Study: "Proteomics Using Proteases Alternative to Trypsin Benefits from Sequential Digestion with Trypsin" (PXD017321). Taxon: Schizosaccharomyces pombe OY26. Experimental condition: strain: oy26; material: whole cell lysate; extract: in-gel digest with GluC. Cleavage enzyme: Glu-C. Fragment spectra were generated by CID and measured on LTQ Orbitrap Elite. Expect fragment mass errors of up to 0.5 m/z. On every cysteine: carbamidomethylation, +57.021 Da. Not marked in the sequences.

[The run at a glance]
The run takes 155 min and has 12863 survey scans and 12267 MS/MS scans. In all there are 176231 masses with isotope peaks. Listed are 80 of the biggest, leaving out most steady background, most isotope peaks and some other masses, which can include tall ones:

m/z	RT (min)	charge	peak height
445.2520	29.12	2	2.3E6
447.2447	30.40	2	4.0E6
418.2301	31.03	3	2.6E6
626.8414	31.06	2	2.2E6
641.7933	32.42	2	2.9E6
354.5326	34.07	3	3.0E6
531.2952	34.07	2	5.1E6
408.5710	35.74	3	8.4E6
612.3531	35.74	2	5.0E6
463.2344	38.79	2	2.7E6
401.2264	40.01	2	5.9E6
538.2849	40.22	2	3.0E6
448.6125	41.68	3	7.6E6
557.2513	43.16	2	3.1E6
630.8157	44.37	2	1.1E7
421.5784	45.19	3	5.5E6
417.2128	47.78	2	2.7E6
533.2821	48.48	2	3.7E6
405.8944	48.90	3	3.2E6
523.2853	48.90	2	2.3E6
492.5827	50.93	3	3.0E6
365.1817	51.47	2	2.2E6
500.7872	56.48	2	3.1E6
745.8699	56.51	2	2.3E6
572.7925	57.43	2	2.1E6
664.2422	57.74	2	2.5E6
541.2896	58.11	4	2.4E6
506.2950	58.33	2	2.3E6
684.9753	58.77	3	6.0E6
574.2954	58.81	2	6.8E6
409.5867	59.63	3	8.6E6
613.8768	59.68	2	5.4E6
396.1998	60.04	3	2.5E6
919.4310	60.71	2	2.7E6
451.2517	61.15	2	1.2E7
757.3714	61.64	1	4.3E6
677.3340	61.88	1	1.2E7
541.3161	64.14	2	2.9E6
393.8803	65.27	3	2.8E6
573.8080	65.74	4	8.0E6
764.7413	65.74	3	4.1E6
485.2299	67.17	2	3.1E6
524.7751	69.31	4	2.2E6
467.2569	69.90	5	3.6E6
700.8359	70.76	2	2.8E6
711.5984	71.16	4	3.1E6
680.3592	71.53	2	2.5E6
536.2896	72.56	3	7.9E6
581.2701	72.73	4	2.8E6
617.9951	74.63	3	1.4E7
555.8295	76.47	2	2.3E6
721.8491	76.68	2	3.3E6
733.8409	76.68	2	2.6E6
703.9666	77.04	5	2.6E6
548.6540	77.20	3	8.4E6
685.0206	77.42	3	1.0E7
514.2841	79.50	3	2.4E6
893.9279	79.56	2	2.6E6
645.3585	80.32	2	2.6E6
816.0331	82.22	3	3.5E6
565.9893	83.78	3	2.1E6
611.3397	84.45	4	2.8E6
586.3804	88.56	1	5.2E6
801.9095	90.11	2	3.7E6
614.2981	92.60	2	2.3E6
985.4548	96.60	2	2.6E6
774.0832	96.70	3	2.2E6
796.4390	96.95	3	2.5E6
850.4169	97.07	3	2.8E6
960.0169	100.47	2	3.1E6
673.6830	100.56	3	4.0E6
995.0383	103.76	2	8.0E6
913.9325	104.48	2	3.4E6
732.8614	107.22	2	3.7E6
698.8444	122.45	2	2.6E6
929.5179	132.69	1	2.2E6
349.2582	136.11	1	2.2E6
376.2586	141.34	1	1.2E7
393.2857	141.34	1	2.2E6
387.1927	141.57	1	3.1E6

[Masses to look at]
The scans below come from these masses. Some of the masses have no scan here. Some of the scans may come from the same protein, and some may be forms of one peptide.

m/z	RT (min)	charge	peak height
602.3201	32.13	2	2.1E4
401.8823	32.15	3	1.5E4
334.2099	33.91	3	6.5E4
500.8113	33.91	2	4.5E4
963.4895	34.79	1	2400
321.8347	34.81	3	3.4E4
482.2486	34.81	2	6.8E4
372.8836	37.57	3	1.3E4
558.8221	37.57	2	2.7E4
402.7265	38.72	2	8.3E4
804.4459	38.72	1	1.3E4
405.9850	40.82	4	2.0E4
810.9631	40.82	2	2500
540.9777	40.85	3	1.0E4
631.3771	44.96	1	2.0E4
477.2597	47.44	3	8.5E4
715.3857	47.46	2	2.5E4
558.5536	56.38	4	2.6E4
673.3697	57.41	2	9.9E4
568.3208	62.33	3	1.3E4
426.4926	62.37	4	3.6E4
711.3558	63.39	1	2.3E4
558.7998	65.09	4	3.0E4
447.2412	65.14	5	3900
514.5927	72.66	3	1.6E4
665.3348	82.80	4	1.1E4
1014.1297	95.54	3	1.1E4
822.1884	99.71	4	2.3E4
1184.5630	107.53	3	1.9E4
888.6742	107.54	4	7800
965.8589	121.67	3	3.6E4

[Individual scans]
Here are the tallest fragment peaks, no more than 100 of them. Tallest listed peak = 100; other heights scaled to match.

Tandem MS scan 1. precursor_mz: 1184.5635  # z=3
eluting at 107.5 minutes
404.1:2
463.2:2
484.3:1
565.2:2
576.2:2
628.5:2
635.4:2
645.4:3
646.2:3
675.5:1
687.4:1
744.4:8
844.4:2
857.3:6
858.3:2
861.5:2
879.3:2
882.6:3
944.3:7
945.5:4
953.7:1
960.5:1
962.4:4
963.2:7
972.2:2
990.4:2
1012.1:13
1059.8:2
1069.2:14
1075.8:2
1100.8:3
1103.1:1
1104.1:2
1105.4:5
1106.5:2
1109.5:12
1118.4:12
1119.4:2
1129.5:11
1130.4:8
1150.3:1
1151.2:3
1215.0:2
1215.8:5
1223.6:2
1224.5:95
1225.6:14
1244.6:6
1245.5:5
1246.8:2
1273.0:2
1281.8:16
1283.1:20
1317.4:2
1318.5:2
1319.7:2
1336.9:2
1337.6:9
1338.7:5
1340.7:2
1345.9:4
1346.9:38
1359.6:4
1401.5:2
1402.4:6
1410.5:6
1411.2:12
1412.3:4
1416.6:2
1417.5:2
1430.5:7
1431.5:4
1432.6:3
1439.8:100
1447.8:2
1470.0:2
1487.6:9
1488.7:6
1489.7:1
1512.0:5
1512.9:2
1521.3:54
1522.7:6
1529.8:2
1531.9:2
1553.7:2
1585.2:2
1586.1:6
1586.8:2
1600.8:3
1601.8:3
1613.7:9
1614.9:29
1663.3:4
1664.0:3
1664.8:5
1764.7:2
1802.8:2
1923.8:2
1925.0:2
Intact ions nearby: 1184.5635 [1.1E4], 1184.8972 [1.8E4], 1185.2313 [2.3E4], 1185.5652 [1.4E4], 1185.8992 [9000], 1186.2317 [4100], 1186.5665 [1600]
Best candidate: LLVGEYGEEDPDVIVCYIGADDGKSPDQIQKE (99%)
Protein: Vigilin 1 (vgl1, O59810)
Ion assignments: 404.1 is y3; 645.4 is y5; 744.4 is y14²⁺; 857.3 is y7; 858.3 is y7 13C; 882.6 is y16²⁺; 944.3 is y8; 945.5 is y8 13C; 1012.1 is y18²⁺; 1105.4 is b10; 1106.5 is b10 13C; 1118.4 is y20²⁺; 1129.5 is y10; 1130.4 is y10 13C; 1224.5 is y22²⁺; 1244.6 is y11; 1245.5 is y11 13C; 1281.8 is y23²⁺; 1337.6 is y24-NH3²⁺ or y24-H2O²⁺; 1359.6 is y12; 1410.5 is y25²⁺; 1416.6 is b13; 1417.5 is b13 13C; 1487.6 is y14; 1488.7 is y14 13C; 1529.8 is b14; 1613.7 is y29²⁺; 1663.3 is y30²⁺; 1923.8 is y17; 1925.0 is y17 13C

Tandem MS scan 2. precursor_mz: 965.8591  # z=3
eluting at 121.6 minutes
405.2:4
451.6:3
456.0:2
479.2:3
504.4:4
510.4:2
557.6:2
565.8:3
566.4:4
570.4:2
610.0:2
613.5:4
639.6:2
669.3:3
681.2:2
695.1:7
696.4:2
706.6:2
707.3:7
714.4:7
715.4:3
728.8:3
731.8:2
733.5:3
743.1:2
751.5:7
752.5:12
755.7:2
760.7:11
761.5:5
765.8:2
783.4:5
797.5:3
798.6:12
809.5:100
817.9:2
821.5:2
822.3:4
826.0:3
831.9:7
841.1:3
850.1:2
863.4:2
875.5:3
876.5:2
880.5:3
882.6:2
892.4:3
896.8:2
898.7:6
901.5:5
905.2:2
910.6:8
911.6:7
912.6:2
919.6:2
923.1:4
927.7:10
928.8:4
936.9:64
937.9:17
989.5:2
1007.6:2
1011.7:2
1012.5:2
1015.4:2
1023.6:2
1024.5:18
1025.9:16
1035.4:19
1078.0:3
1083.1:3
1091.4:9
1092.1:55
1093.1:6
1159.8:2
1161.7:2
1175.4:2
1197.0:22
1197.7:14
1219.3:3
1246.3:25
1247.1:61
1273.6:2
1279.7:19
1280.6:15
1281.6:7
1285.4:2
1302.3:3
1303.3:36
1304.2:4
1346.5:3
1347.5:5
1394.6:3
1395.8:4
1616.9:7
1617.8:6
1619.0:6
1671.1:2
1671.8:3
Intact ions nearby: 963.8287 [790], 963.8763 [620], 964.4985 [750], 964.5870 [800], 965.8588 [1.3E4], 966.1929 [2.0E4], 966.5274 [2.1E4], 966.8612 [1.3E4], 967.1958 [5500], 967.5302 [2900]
Best candidate: GRDLKVQIPFAYLDPSAPVNPIVLSGE (99%)
Protein: Vigilin 1 (vgl1, O59810)
Ion assignments: 405.2 is y4; 570.4 is b5; 669.3 is b6; 714.4 is y7; 715.4 is y7 13C; 751.5 is b13²⁺; 760.7 is b21³⁺; 797.5 is b7; 910.6 is b8; 927.7 is b17-H2O²⁺ or y9; 936.9 is b17²⁺; 1024.5 is y10; 1025.9 is b19-H2O²⁺ or b19-NH3²⁺; 1091.4 is b20²⁺; 1197.0 is b22²⁺; 1197.7 is a11; 1246.3 is b23²⁺; 1279.7 is y13; 1280.6 is y13 13C; 1394.6 is y14; 1395.8 is y14 13C; 1616.9 is b14; 1617.8 is b14 13C

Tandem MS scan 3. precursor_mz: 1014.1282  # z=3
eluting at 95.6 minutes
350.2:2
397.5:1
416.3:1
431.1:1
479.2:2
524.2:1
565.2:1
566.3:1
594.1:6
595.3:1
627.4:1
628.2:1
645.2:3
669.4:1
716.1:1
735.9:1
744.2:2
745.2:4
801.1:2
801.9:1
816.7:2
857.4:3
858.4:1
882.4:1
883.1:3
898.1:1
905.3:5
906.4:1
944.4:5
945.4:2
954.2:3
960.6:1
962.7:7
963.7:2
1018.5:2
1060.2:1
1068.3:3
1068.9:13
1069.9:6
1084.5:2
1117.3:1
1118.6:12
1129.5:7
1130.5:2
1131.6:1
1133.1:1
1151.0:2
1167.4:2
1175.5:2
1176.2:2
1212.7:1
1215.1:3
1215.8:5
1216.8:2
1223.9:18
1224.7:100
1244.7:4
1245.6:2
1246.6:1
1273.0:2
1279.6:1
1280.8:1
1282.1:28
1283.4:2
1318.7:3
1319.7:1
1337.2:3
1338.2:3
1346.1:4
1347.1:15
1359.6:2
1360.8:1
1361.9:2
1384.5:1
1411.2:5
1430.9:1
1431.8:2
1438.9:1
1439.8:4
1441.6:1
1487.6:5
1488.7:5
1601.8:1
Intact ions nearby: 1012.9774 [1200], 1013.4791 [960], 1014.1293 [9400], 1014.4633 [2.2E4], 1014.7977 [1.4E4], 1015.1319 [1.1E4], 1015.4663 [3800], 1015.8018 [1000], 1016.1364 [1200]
Against scan 1, the neutral mass is about 511.31 Da lighter. Recurring here: that scan's y5, y7, y8, y10, y11, y14, y14²⁺ and y23²⁺. Moved by the same mass: scan 1's b10 to 594.1 (b5 here), b13 to 905.3 (b8 here).
Best candidate: YGEEDPDVIVCYIGADDGKSPDQIQKE (99%)
Protein: Vigilin 1 (vgl1, O59810)
Ion assignments: 479.2 is b4; 594.1 is b5; 595.3 is b5 13C; 645.2 is y5; 744.2 is y14²⁺; 857.4 is y7; 858.4 is y7 13C; 905.3 is b8; 906.4 is b8 13C; 944.4 is y8; 945.4 is y8 13C; 962.7 is y17²⁺; 1068.9 is y19²⁺; 1129.5 is y10; 1130.5 is y10 13C; 1215.1 is y22-H2O²⁺; 1223.9 is y22²⁺; 1244.7 is y11; 1245.6 is y11 13C; 1282.1 is y23²⁺; 1337.2 is y24-H2O²⁺; 1346.1 is y24²⁺; 1487.6 is y14; 1488.7 is y14 13C

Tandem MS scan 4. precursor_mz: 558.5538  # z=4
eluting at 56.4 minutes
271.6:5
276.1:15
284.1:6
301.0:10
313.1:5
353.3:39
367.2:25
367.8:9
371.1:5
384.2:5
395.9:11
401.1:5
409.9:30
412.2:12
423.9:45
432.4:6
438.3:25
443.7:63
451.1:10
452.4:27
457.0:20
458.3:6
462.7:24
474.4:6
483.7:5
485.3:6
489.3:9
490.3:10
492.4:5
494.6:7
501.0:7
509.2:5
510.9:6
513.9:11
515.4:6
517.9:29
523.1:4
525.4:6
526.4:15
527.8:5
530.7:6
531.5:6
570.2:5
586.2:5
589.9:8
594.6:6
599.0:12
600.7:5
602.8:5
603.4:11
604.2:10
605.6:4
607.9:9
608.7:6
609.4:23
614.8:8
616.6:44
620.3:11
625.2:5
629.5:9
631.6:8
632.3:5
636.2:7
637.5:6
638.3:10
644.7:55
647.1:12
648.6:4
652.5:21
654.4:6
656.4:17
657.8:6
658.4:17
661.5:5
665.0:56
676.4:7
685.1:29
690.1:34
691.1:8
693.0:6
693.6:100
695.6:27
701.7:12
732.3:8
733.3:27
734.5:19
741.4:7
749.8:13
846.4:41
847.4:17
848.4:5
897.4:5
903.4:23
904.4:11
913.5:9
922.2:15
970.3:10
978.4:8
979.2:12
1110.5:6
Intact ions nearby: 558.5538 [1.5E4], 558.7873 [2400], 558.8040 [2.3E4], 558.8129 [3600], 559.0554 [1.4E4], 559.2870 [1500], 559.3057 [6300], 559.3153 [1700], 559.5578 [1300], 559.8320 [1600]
Best candidate: YHRYLIGPNGSKLQNTIKE (99%)
Protein: Vigilin 1 (vgl1, O59810)
Ion assignments: 276.1 is y2; 301.0 is b2; 423.9 is b6²⁺; 443.7 is y12³⁺; 452.4 is b7²⁺; 490.3 is y4; 616.6 is y11²⁺; 620.3 is b4; 644.7 is y17³⁺; 665.0 is y12²⁺; 690.1 is y18³⁺; 693.6 is y13²⁺ or b12²⁺; 695.6 is b18³⁺; 732.3 is y6; 733.3 is b5; 749.8 is y14²⁺; 846.4 is b6; 847.4 is b6 13C; 903.4 is b7; 904.4 is b7 13C; 922.2 is b16²⁺

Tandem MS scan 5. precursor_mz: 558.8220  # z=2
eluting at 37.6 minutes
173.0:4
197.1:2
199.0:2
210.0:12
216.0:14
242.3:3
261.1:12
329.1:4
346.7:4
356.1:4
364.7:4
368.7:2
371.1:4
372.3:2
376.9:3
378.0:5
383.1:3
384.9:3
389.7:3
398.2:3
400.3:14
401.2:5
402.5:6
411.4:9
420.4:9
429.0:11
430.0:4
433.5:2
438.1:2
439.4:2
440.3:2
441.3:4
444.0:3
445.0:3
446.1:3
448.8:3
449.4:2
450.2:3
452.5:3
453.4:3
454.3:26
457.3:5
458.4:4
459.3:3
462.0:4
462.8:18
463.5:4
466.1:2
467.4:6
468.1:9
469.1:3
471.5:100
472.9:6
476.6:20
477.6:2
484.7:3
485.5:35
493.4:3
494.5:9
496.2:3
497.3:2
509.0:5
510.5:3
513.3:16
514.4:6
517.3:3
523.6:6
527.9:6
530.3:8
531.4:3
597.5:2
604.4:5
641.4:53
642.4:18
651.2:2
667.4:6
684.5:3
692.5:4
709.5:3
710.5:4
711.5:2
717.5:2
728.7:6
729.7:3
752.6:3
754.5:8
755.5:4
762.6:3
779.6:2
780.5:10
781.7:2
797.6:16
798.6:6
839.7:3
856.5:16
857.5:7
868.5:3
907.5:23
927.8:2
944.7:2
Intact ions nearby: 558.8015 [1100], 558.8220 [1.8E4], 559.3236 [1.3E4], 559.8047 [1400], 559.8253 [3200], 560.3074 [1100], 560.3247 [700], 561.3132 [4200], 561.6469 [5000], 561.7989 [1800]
Best candidate: TAARIKSQIE (99%)
Protein: Vigilin 1 (vgl1, O59810)
Ion assignments: 261.1 is y2; 400.3 is b4; 401.2 is b4 13C; 485.5 is b9²⁺; 513.3 is b5; 514.4 is b5 13C; 604.4 is y5; 641.4 is b6; 642.4 is b6 13C; 710.5 is b7-H2O; 856.5 is b8; 857.5 is b8 13C

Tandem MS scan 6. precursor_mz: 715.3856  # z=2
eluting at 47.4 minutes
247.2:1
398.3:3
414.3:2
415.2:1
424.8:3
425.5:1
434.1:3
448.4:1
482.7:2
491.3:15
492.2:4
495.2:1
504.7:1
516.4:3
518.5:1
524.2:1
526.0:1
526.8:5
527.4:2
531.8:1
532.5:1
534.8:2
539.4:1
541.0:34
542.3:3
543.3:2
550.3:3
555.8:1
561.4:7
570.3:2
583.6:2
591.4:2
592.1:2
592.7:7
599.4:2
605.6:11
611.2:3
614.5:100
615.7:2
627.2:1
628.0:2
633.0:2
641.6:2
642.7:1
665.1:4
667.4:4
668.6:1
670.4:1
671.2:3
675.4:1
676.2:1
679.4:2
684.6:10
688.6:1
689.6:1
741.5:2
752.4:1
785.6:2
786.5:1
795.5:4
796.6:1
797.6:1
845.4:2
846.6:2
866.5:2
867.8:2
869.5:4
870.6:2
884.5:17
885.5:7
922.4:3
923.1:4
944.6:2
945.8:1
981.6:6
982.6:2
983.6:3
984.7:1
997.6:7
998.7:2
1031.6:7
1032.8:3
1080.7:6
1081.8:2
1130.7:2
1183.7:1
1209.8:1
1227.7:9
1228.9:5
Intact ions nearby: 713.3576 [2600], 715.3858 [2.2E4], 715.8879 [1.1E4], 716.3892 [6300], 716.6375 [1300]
Best candidate: TTPVSVRGAKADVE (99%)
Protein: Vigilin 1 (vgl1, O59810)
Ion assignments: 516.4 is y10²⁺; 561.4 is y5; 605.6 is y12-H2O²⁺; 614.5 is y12²⁺; 665.1 is y13²⁺; 741.5 is b7; 845.4 is y8; 846.6 is y8 13C; 869.5 is b9; 870.6 is b9 13C; 944.6 is y9; 945.8 is y9 13C; 997.6 is b10; 998.7 is b10 13C; 1031.6 is y10; 1227.7 is y12; 1228.9 is y12 13C

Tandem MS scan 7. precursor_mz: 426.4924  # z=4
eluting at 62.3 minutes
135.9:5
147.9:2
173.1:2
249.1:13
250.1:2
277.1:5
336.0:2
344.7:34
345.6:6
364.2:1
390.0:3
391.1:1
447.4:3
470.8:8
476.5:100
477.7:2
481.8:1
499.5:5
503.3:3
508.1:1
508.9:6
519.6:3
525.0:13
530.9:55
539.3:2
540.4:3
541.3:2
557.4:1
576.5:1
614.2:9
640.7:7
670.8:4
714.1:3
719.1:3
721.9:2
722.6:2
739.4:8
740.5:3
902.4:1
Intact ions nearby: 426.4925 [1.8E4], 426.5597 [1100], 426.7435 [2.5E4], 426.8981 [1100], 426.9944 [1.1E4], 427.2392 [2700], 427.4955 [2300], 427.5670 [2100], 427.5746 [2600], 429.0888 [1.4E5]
Best candidate: LYSLLRGPDGKNIKE (99%)
Protein: Vigilin 1 (vgl1, O59810)
Ion assignments: 135.9 is Imm-Y; 147.9 is y1; 249.1 is a2; 277.1 is b2; 344.7 is y6²⁺; 447.4 is y12³⁺; 476.5 is y13³⁺; 503.3 is y4; 525.0 is y14-H2O³⁺ or y14-NH3³⁺; 530.9 is y14³⁺; 614.2 is y11²⁺; 714.1 is y13²⁺

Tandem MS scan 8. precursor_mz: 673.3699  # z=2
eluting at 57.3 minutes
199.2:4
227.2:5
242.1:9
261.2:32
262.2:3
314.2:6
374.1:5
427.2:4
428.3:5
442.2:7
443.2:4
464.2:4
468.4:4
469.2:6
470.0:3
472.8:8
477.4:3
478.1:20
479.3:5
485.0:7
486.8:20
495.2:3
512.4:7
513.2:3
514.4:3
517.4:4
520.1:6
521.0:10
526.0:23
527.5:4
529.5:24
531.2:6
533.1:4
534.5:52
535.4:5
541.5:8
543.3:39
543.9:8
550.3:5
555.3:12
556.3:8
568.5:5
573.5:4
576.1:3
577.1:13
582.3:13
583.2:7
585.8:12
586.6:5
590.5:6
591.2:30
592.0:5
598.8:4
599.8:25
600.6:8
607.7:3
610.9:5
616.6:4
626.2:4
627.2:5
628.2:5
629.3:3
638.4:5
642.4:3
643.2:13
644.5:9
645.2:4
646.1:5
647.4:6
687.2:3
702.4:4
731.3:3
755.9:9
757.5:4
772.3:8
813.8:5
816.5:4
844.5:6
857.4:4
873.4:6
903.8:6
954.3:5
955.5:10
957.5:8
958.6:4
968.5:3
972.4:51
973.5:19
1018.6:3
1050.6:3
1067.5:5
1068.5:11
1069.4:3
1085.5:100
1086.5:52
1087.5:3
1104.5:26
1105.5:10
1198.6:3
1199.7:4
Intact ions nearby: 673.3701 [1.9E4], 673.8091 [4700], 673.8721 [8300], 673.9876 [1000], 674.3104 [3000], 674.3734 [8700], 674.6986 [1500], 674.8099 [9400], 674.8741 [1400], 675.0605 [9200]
Best candidate: LQSNSNKTVIIE (99%)
Protein: Vigilin 1 (vgl1, O59810)
Ion assignments: 242.1 is b2; 261.2 is y2; 374.1 is y3; 486.8 is b9²⁺; 543.3 is b10²⁺; 599.8 is b11²⁺; 626.2 is b6-H2O; 627.2 is b6-NH3; 702.4 is y6; 772.3 is b7; 816.5 is y7; 873.4 is b8; 972.4 is b9; 973.5 is b9 13C; 1067.5 is b10-H2O; 1068.5 is b10-NH3; 1069.4 is b10-NH3 13C; 1085.5 is b10; 1086.5 is b10 13C; 1104.5 is y10; 1105.5 is y10 13C; 1198.6 is b11

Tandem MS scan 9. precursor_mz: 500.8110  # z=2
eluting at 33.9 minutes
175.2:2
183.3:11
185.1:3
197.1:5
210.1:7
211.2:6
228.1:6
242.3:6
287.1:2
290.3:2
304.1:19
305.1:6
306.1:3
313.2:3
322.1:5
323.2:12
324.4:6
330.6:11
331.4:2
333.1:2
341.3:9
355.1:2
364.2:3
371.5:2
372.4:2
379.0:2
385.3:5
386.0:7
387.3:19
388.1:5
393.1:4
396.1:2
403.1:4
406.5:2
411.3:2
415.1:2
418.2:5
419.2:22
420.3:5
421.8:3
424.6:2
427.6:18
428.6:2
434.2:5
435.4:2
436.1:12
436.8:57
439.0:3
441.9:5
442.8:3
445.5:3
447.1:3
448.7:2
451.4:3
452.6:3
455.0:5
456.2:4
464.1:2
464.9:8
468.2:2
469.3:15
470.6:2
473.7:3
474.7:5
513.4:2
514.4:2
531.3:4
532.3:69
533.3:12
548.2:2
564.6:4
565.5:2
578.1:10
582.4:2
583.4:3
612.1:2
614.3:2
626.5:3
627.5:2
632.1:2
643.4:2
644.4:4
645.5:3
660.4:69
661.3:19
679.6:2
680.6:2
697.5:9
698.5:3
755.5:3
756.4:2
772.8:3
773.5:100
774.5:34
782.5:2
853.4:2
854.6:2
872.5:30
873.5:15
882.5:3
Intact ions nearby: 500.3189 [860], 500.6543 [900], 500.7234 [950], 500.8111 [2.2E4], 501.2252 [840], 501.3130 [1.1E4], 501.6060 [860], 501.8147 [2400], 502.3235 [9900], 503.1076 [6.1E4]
Best candidate: KVIKIDRE (99%)
Protein: Vigilin 1 (vgl1, O59810)
Ion assignments: 210.1 is b2-H2O; 228.1 is b2; 287.1 is y2-NH3; 304.1 is y2; 313.2 is a3; 323.2 is b3-H2O; 330.6 is y5²⁺; 341.3 is b3; 387.3 is y6²⁺; 419.2 is y3; 420.3 is y3 13C; 427.6 is b7²⁺ or y7-H2O²⁺; 436.8 is y7²⁺; 469.3 is b4; 532.3 is y4; 533.3 is y4 13C; 582.4 is b5; 643.4 is y5-NH3; 660.4 is y5; 661.3 is y5 13C; 697.5 is b6; 698.5 is b6 13C; 755.5 is y6-H2O; 773.5 is y6; 774.5 is y6 13C; 872.5 is y7; 873.5 is y7 13C

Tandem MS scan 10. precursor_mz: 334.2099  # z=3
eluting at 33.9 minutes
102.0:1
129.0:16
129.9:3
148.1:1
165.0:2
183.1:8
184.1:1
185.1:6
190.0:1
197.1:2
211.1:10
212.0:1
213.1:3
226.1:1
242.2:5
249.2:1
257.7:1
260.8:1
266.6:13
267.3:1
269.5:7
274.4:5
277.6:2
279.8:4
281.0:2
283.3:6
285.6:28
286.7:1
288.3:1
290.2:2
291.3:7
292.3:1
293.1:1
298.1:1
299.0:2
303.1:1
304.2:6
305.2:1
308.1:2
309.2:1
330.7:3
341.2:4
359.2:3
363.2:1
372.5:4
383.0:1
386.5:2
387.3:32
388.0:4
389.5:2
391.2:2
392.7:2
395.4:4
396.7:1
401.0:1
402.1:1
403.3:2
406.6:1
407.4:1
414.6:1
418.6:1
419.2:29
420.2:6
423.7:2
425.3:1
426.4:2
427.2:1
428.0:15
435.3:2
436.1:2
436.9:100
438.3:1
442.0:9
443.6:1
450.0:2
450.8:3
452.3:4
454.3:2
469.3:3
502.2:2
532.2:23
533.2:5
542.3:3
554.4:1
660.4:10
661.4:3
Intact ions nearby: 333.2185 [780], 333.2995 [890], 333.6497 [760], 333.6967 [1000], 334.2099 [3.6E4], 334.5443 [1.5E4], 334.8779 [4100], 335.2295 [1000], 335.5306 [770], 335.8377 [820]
The same neutral mass as scan 9, at another charge and at about the same time. Shared peaks include scan 9's b4, y2, y3, y4, y5, y5²⁺, y6²⁺ and y7²⁺.
Best candidate: KVIKIDRE (99%)
Protein: Vigilin 1 (vgl1, O59810)
Ion assignments: 211.1 is b2-NH3; 266.6 is y4²⁺; 285.6 is b7³⁺ or y7-H2O³⁺; 304.2 is y2; 330.7 is y5²⁺; 341.2 is b3; 387.3 is y6²⁺; 419.2 is y3; 420.2 is y3 13C; 436.9 is y7²⁺; 469.3 is b4; 532.2 is y4; 533.2 is y4 13C; 660.4 is y5; 661.4 is y5 13C

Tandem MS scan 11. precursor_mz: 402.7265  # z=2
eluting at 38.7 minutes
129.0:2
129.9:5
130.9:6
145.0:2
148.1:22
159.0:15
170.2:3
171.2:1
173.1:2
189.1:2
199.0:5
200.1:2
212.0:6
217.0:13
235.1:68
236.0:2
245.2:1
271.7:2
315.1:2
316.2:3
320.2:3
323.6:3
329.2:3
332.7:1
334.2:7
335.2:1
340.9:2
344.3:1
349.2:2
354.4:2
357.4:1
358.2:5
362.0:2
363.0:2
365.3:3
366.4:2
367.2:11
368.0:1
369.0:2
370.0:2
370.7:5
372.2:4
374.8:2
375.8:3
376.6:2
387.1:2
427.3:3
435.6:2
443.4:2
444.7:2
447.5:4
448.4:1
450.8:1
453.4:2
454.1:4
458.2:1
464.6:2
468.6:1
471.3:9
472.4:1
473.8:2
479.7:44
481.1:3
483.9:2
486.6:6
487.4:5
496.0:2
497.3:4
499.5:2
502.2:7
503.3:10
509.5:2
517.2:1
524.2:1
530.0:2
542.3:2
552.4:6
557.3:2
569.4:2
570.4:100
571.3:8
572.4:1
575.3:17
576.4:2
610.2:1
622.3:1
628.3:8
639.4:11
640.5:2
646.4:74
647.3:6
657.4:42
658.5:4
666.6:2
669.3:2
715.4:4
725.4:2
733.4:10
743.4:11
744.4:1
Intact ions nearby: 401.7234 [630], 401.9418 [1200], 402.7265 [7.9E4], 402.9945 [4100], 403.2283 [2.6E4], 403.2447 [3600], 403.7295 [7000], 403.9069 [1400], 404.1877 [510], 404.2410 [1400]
Best candidate: ASAKIVSE (99%)
Protein: Vigilin 1 (vgl1, O59810)
Ion assignments: 148.1 is y1; 159.0 is b2; 212.0 is b3-H2O; 217.0 is y2-H2O; 235.1 is y2; 316.2 is y3-H2O; 334.2 is y3; 358.2 is b4; 367.2 is y7²⁺; 453.4 is b5-H2O; 471.3 is b5; 472.4 is b5 13C; 552.4 is b6-H2O; 570.4 is b6; 571.3 is b6 13C; 575.3 is y5; 576.4 is y5 13C; 628.3 is y6-H2O; 639.4 is b7-H2O; 640.5 is b7-H2O 13C; 646.4 is y6; 647.3 is y6 13C; 657.4 is b7; 658.5 is b7 13C; 715.4 is y7-H2O; 733.4 is y7

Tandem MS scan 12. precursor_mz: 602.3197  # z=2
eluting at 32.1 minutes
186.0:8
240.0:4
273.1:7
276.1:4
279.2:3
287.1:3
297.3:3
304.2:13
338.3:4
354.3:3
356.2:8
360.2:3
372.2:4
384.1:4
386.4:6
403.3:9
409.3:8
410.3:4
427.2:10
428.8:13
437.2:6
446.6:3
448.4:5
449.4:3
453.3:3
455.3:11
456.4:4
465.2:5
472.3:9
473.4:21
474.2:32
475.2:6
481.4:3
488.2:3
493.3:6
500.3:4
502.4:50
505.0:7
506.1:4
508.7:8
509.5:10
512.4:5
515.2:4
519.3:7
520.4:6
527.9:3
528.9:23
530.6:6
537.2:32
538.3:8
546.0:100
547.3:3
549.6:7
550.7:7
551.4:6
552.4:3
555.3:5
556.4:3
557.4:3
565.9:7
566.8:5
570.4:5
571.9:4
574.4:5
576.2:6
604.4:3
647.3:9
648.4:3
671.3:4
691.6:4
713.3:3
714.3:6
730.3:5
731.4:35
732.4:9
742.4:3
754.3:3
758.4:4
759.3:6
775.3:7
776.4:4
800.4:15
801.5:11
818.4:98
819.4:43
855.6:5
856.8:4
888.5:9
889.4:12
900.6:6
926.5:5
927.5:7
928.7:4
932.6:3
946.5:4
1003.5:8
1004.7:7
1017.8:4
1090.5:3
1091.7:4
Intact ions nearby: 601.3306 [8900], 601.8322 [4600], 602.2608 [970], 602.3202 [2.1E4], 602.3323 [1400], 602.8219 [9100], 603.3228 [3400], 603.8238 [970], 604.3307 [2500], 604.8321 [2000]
Best candidate: ISGKSQEAVRE (99%)
Protein: Vigilin 1 (vgl1, O59810)
Ion assignments: 304.2 is y2; 403.3 is y3; 455.3 is b5-H2O; 456.4 is b5-H2O 13C; 473.4 is b5; 474.2 is y4; 475.2 is y4 13C; 502.4 is y9²⁺; 528.9 is b10²⁺; 546.0 is y10²⁺; 730.3 is b7; 731.4 is y6; 732.4 is y6 13C; 800.4 is y7-H2O; 818.4 is y7; 819.4 is y7 13C; 900.6 is b9; 946.5 is y8; 1003.5 is y9; 1090.5 is y10

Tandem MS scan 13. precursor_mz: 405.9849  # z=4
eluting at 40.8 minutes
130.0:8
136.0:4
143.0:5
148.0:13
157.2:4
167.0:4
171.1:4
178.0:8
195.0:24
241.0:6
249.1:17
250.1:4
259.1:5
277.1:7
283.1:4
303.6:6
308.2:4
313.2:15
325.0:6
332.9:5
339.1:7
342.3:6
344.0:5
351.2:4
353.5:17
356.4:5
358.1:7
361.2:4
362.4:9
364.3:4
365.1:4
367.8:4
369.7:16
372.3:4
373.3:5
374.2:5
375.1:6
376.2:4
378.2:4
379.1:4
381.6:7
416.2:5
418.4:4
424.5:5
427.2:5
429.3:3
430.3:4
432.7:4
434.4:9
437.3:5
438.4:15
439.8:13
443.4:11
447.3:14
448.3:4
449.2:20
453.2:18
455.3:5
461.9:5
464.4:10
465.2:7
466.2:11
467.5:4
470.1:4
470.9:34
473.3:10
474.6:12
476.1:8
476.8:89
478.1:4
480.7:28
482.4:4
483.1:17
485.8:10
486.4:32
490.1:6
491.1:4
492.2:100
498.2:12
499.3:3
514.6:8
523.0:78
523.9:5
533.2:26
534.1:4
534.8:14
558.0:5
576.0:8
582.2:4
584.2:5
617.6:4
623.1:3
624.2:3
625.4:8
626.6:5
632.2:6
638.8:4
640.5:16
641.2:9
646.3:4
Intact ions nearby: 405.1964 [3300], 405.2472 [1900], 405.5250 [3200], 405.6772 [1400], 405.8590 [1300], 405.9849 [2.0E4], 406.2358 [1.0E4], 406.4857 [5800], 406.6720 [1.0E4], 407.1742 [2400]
Best candidate: GHIRIQGIKKNVEE (95%)
Protein: Vigilin 1 (vgl1, O59810)
Ion assignments: 148.0 is y1; 195.0 is b2; 277.1 is y2; 308.2 is b3; 353.5 is b6²⁺; 438.4 is b8²⁺; 447.3 is b4-NH3; 448.3 is b4-NH3 13C; 464.4 is b4; 492.2 is b13³⁺; 523.0 is y9²⁺

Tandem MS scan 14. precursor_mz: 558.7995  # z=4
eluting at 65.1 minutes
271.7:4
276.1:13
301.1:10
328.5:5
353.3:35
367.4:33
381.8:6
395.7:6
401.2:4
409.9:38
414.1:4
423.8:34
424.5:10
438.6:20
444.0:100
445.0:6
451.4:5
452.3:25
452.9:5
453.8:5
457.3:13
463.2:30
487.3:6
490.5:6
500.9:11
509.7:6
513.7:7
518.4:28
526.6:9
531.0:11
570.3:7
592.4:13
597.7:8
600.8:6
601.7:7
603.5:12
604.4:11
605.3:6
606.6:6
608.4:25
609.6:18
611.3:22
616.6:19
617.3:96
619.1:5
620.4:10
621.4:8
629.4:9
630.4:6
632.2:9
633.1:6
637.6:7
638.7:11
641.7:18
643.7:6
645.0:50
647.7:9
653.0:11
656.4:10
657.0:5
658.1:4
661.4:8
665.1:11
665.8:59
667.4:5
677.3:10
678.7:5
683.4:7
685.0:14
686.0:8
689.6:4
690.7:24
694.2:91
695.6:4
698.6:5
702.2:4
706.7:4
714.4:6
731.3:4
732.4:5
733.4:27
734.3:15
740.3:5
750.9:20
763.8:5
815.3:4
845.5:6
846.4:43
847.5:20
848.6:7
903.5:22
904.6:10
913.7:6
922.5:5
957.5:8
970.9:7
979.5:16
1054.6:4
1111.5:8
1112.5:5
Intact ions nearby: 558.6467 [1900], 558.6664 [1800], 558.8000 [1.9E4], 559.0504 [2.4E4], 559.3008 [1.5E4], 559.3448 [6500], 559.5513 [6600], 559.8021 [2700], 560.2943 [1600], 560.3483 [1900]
Against scan 4, the neutral mass is about 0.98 Da heavier. Recurring here: that scan's b6, b6²⁺, b7, b7²⁺, y2, y6, y12³⁺ and y17³⁺.
Best candidate: YHRYLIGPN[Deamidated]GSKLQNTIKE (99%)
Protein: Vigilin 1 (vgl1, O59810)
Ion assignments: 276.1 is y2; 301.1 is b2; 423.8 is b6²⁺; 444.0 is y12³⁺; 452.3 is b7²⁺; 463.2 is y13³⁺ or b12³⁺; 531.0 is y9²⁺; 617.3 is y11²⁺; 620.4 is b4; 645.0 is y17³⁺; 665.8 is y12²⁺; 690.7 is y18³⁺; 694.2 is y13²⁺ or b12²⁺; 732.4 is y6; 733.4 is b5; 734.3 is b5 13C; 750.9 is b13²⁺ or y14²⁺; 845.5 is y7; 846.4 is b6; 847.5 is b6 13C; 903.5 is b7; 904.6 is b7 13C; 979.5 is b17²⁺

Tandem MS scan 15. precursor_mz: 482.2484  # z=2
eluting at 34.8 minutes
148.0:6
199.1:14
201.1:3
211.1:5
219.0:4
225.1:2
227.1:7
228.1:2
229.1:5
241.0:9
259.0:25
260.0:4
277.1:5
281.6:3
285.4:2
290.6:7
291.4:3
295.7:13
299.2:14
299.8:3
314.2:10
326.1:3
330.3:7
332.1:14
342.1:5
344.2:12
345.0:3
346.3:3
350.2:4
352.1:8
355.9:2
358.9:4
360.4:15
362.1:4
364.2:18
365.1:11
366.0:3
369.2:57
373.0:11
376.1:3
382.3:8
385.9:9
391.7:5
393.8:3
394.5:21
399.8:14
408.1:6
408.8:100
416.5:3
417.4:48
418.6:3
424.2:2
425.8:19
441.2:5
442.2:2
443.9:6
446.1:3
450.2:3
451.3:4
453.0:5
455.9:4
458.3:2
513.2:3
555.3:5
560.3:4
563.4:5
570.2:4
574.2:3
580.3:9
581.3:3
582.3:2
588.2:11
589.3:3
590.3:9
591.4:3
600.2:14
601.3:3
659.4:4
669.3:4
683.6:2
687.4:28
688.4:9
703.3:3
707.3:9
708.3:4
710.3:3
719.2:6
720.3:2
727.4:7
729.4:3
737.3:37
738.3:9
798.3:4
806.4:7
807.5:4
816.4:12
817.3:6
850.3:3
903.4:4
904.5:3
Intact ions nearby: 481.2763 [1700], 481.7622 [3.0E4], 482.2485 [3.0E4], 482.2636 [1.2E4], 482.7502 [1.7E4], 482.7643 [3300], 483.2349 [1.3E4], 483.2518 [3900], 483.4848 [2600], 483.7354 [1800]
Best candidate: ILHSHVEE (99%)
Protein: Vigilin 1 (vgl1, O59810)
Ion assignments: 148.0 is y1; 199.1 is a2; 227.1 is b2; 259.0 is y2-H2O; 277.1 is y2; 344.2 is b6²⁺; 364.2 is b3; 369.2 is y6²⁺; 376.1 is y3; 408.8 is b7²⁺; 425.8 is y7²⁺; 451.3 is b4; 513.2 is y4; 570.2 is b5-H2O; 588.2 is b5; 589.3 is b5 13C; 600.2 is y5; 601.3 is y5 13C; 669.3 is b6-H2O; 687.4 is b6; 688.4 is b6 13C; 737.3 is y6; 738.3 is y6 13C; 816.4 is b7; 817.3 is b7 13C; 850.3 is y7

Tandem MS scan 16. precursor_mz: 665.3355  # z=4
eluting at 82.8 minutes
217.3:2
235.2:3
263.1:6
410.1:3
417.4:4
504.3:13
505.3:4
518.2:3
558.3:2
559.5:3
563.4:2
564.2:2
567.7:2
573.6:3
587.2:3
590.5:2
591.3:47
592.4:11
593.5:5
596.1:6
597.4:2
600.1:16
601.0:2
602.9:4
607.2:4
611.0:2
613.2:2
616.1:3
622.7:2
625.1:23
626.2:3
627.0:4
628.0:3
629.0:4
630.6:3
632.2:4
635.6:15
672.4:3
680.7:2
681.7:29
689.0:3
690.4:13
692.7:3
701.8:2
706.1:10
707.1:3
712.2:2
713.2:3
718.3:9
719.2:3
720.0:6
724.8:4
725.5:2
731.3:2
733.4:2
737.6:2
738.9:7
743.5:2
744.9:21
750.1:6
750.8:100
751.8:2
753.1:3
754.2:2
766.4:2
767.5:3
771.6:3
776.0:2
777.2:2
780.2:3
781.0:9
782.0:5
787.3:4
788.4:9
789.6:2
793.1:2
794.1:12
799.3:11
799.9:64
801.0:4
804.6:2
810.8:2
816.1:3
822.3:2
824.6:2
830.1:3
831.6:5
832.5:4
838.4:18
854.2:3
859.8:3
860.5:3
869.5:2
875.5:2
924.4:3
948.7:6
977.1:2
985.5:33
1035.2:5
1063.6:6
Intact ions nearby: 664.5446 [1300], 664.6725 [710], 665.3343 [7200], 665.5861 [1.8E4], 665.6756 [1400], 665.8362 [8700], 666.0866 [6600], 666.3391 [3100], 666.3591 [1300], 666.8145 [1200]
Best candidate: FDFPAQYSKNVIGKN[Deamidated]GSNVSSLRE (90%)
Protein: Vigilin 1 (vgl1, O59810)
Ion assignments: 263.1 is b2; 410.1 is b3; 504.3 is y4; 505.3 is y4 13C; 591.3 is y5; 592.4 is y5 13C; 600.1 is b10²⁺; 625.1 is y12²⁺; 681.7 is y13²⁺; 690.4 is y6; 706.1 is b12²⁺; 718.3 is y20³⁺; 750.8 is y21³⁺; 788.4 is y15²⁺; 799.9 is y22³⁺; 1063.6 is y10

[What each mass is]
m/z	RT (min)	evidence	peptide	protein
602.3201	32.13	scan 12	ISGKSQEAVRE	vgl1
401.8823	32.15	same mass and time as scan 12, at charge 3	ISGKSQEAVRE	vgl1
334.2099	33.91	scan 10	KVIKIDRE	vgl1
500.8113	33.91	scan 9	KVIKIDRE	vgl1
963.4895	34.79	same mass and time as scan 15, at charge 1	ILHSHVEE	vgl1
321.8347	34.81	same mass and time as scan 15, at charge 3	ILHSHVEE	vgl1
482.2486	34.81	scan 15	ILHSHVEE	vgl1
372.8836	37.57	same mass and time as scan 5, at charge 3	TAARIKSQIE	vgl1
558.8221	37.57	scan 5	TAARIKSQIE	vgl1
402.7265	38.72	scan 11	ASAKIVSE	vgl1
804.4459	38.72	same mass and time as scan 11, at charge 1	ASAKIVSE	vgl1
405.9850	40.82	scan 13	GHIRIQGIKKNVEE	vgl1
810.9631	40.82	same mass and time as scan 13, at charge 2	GHIRIQGIKKNVEE	vgl1
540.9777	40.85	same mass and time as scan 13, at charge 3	GHIRIQGIKKNVEE	vgl1
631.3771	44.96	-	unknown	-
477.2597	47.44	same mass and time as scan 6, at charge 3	TTPVSVRGAKADVE	vgl1
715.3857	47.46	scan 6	TTPVSVRGAKADVE	vgl1
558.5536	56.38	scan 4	YHRYLIGPNGSKLQNTIKE	vgl1
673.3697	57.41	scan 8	LQSNSNKTVIIE	vgl1
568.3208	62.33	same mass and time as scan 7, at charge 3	LYSLLRGPDGKNIKE	vgl1
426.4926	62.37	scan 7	LYSLLRGPDGKNIKE	vgl1
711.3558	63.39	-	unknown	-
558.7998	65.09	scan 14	YHRYLIGPN[Deamidated]GSKLQNTIKE	vgl1
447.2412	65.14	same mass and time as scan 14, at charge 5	YHRYLIGPN[Deamidated]GSKLQNTIKE	vgl1
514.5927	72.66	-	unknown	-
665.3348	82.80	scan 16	FDFPAQYSKNVIGKN[Deamidated]GSNVSSLRE	vgl1
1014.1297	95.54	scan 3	YGEEDPDVIVCYIGADDGKSPDQIQKE	vgl1
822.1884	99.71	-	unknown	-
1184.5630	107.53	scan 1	LLVGEYGEEDPDVIVCYIGADDGKSPDQIQKE	vgl1
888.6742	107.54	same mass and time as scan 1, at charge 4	LLVGEYGEEDPDVIVCYIGADDGKSPDQIQKE	vgl1
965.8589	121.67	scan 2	GRDLKVQIPFAYLDPSAPVNPIVLSGE	vgl1

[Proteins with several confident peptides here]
- Scans 1, 2, 3, 4, 5, 6, 7, 8, 9, 10, 11, 12, 13, 14, 15 and 16: 14 peptides of Vigilin 1 (vgl1, O59810). These scans cover residues 350-364, 368-394, 538-560, 609-640, 654-661, 738-769, 780-803, 938-951 and 970-996 of its 1291 residues.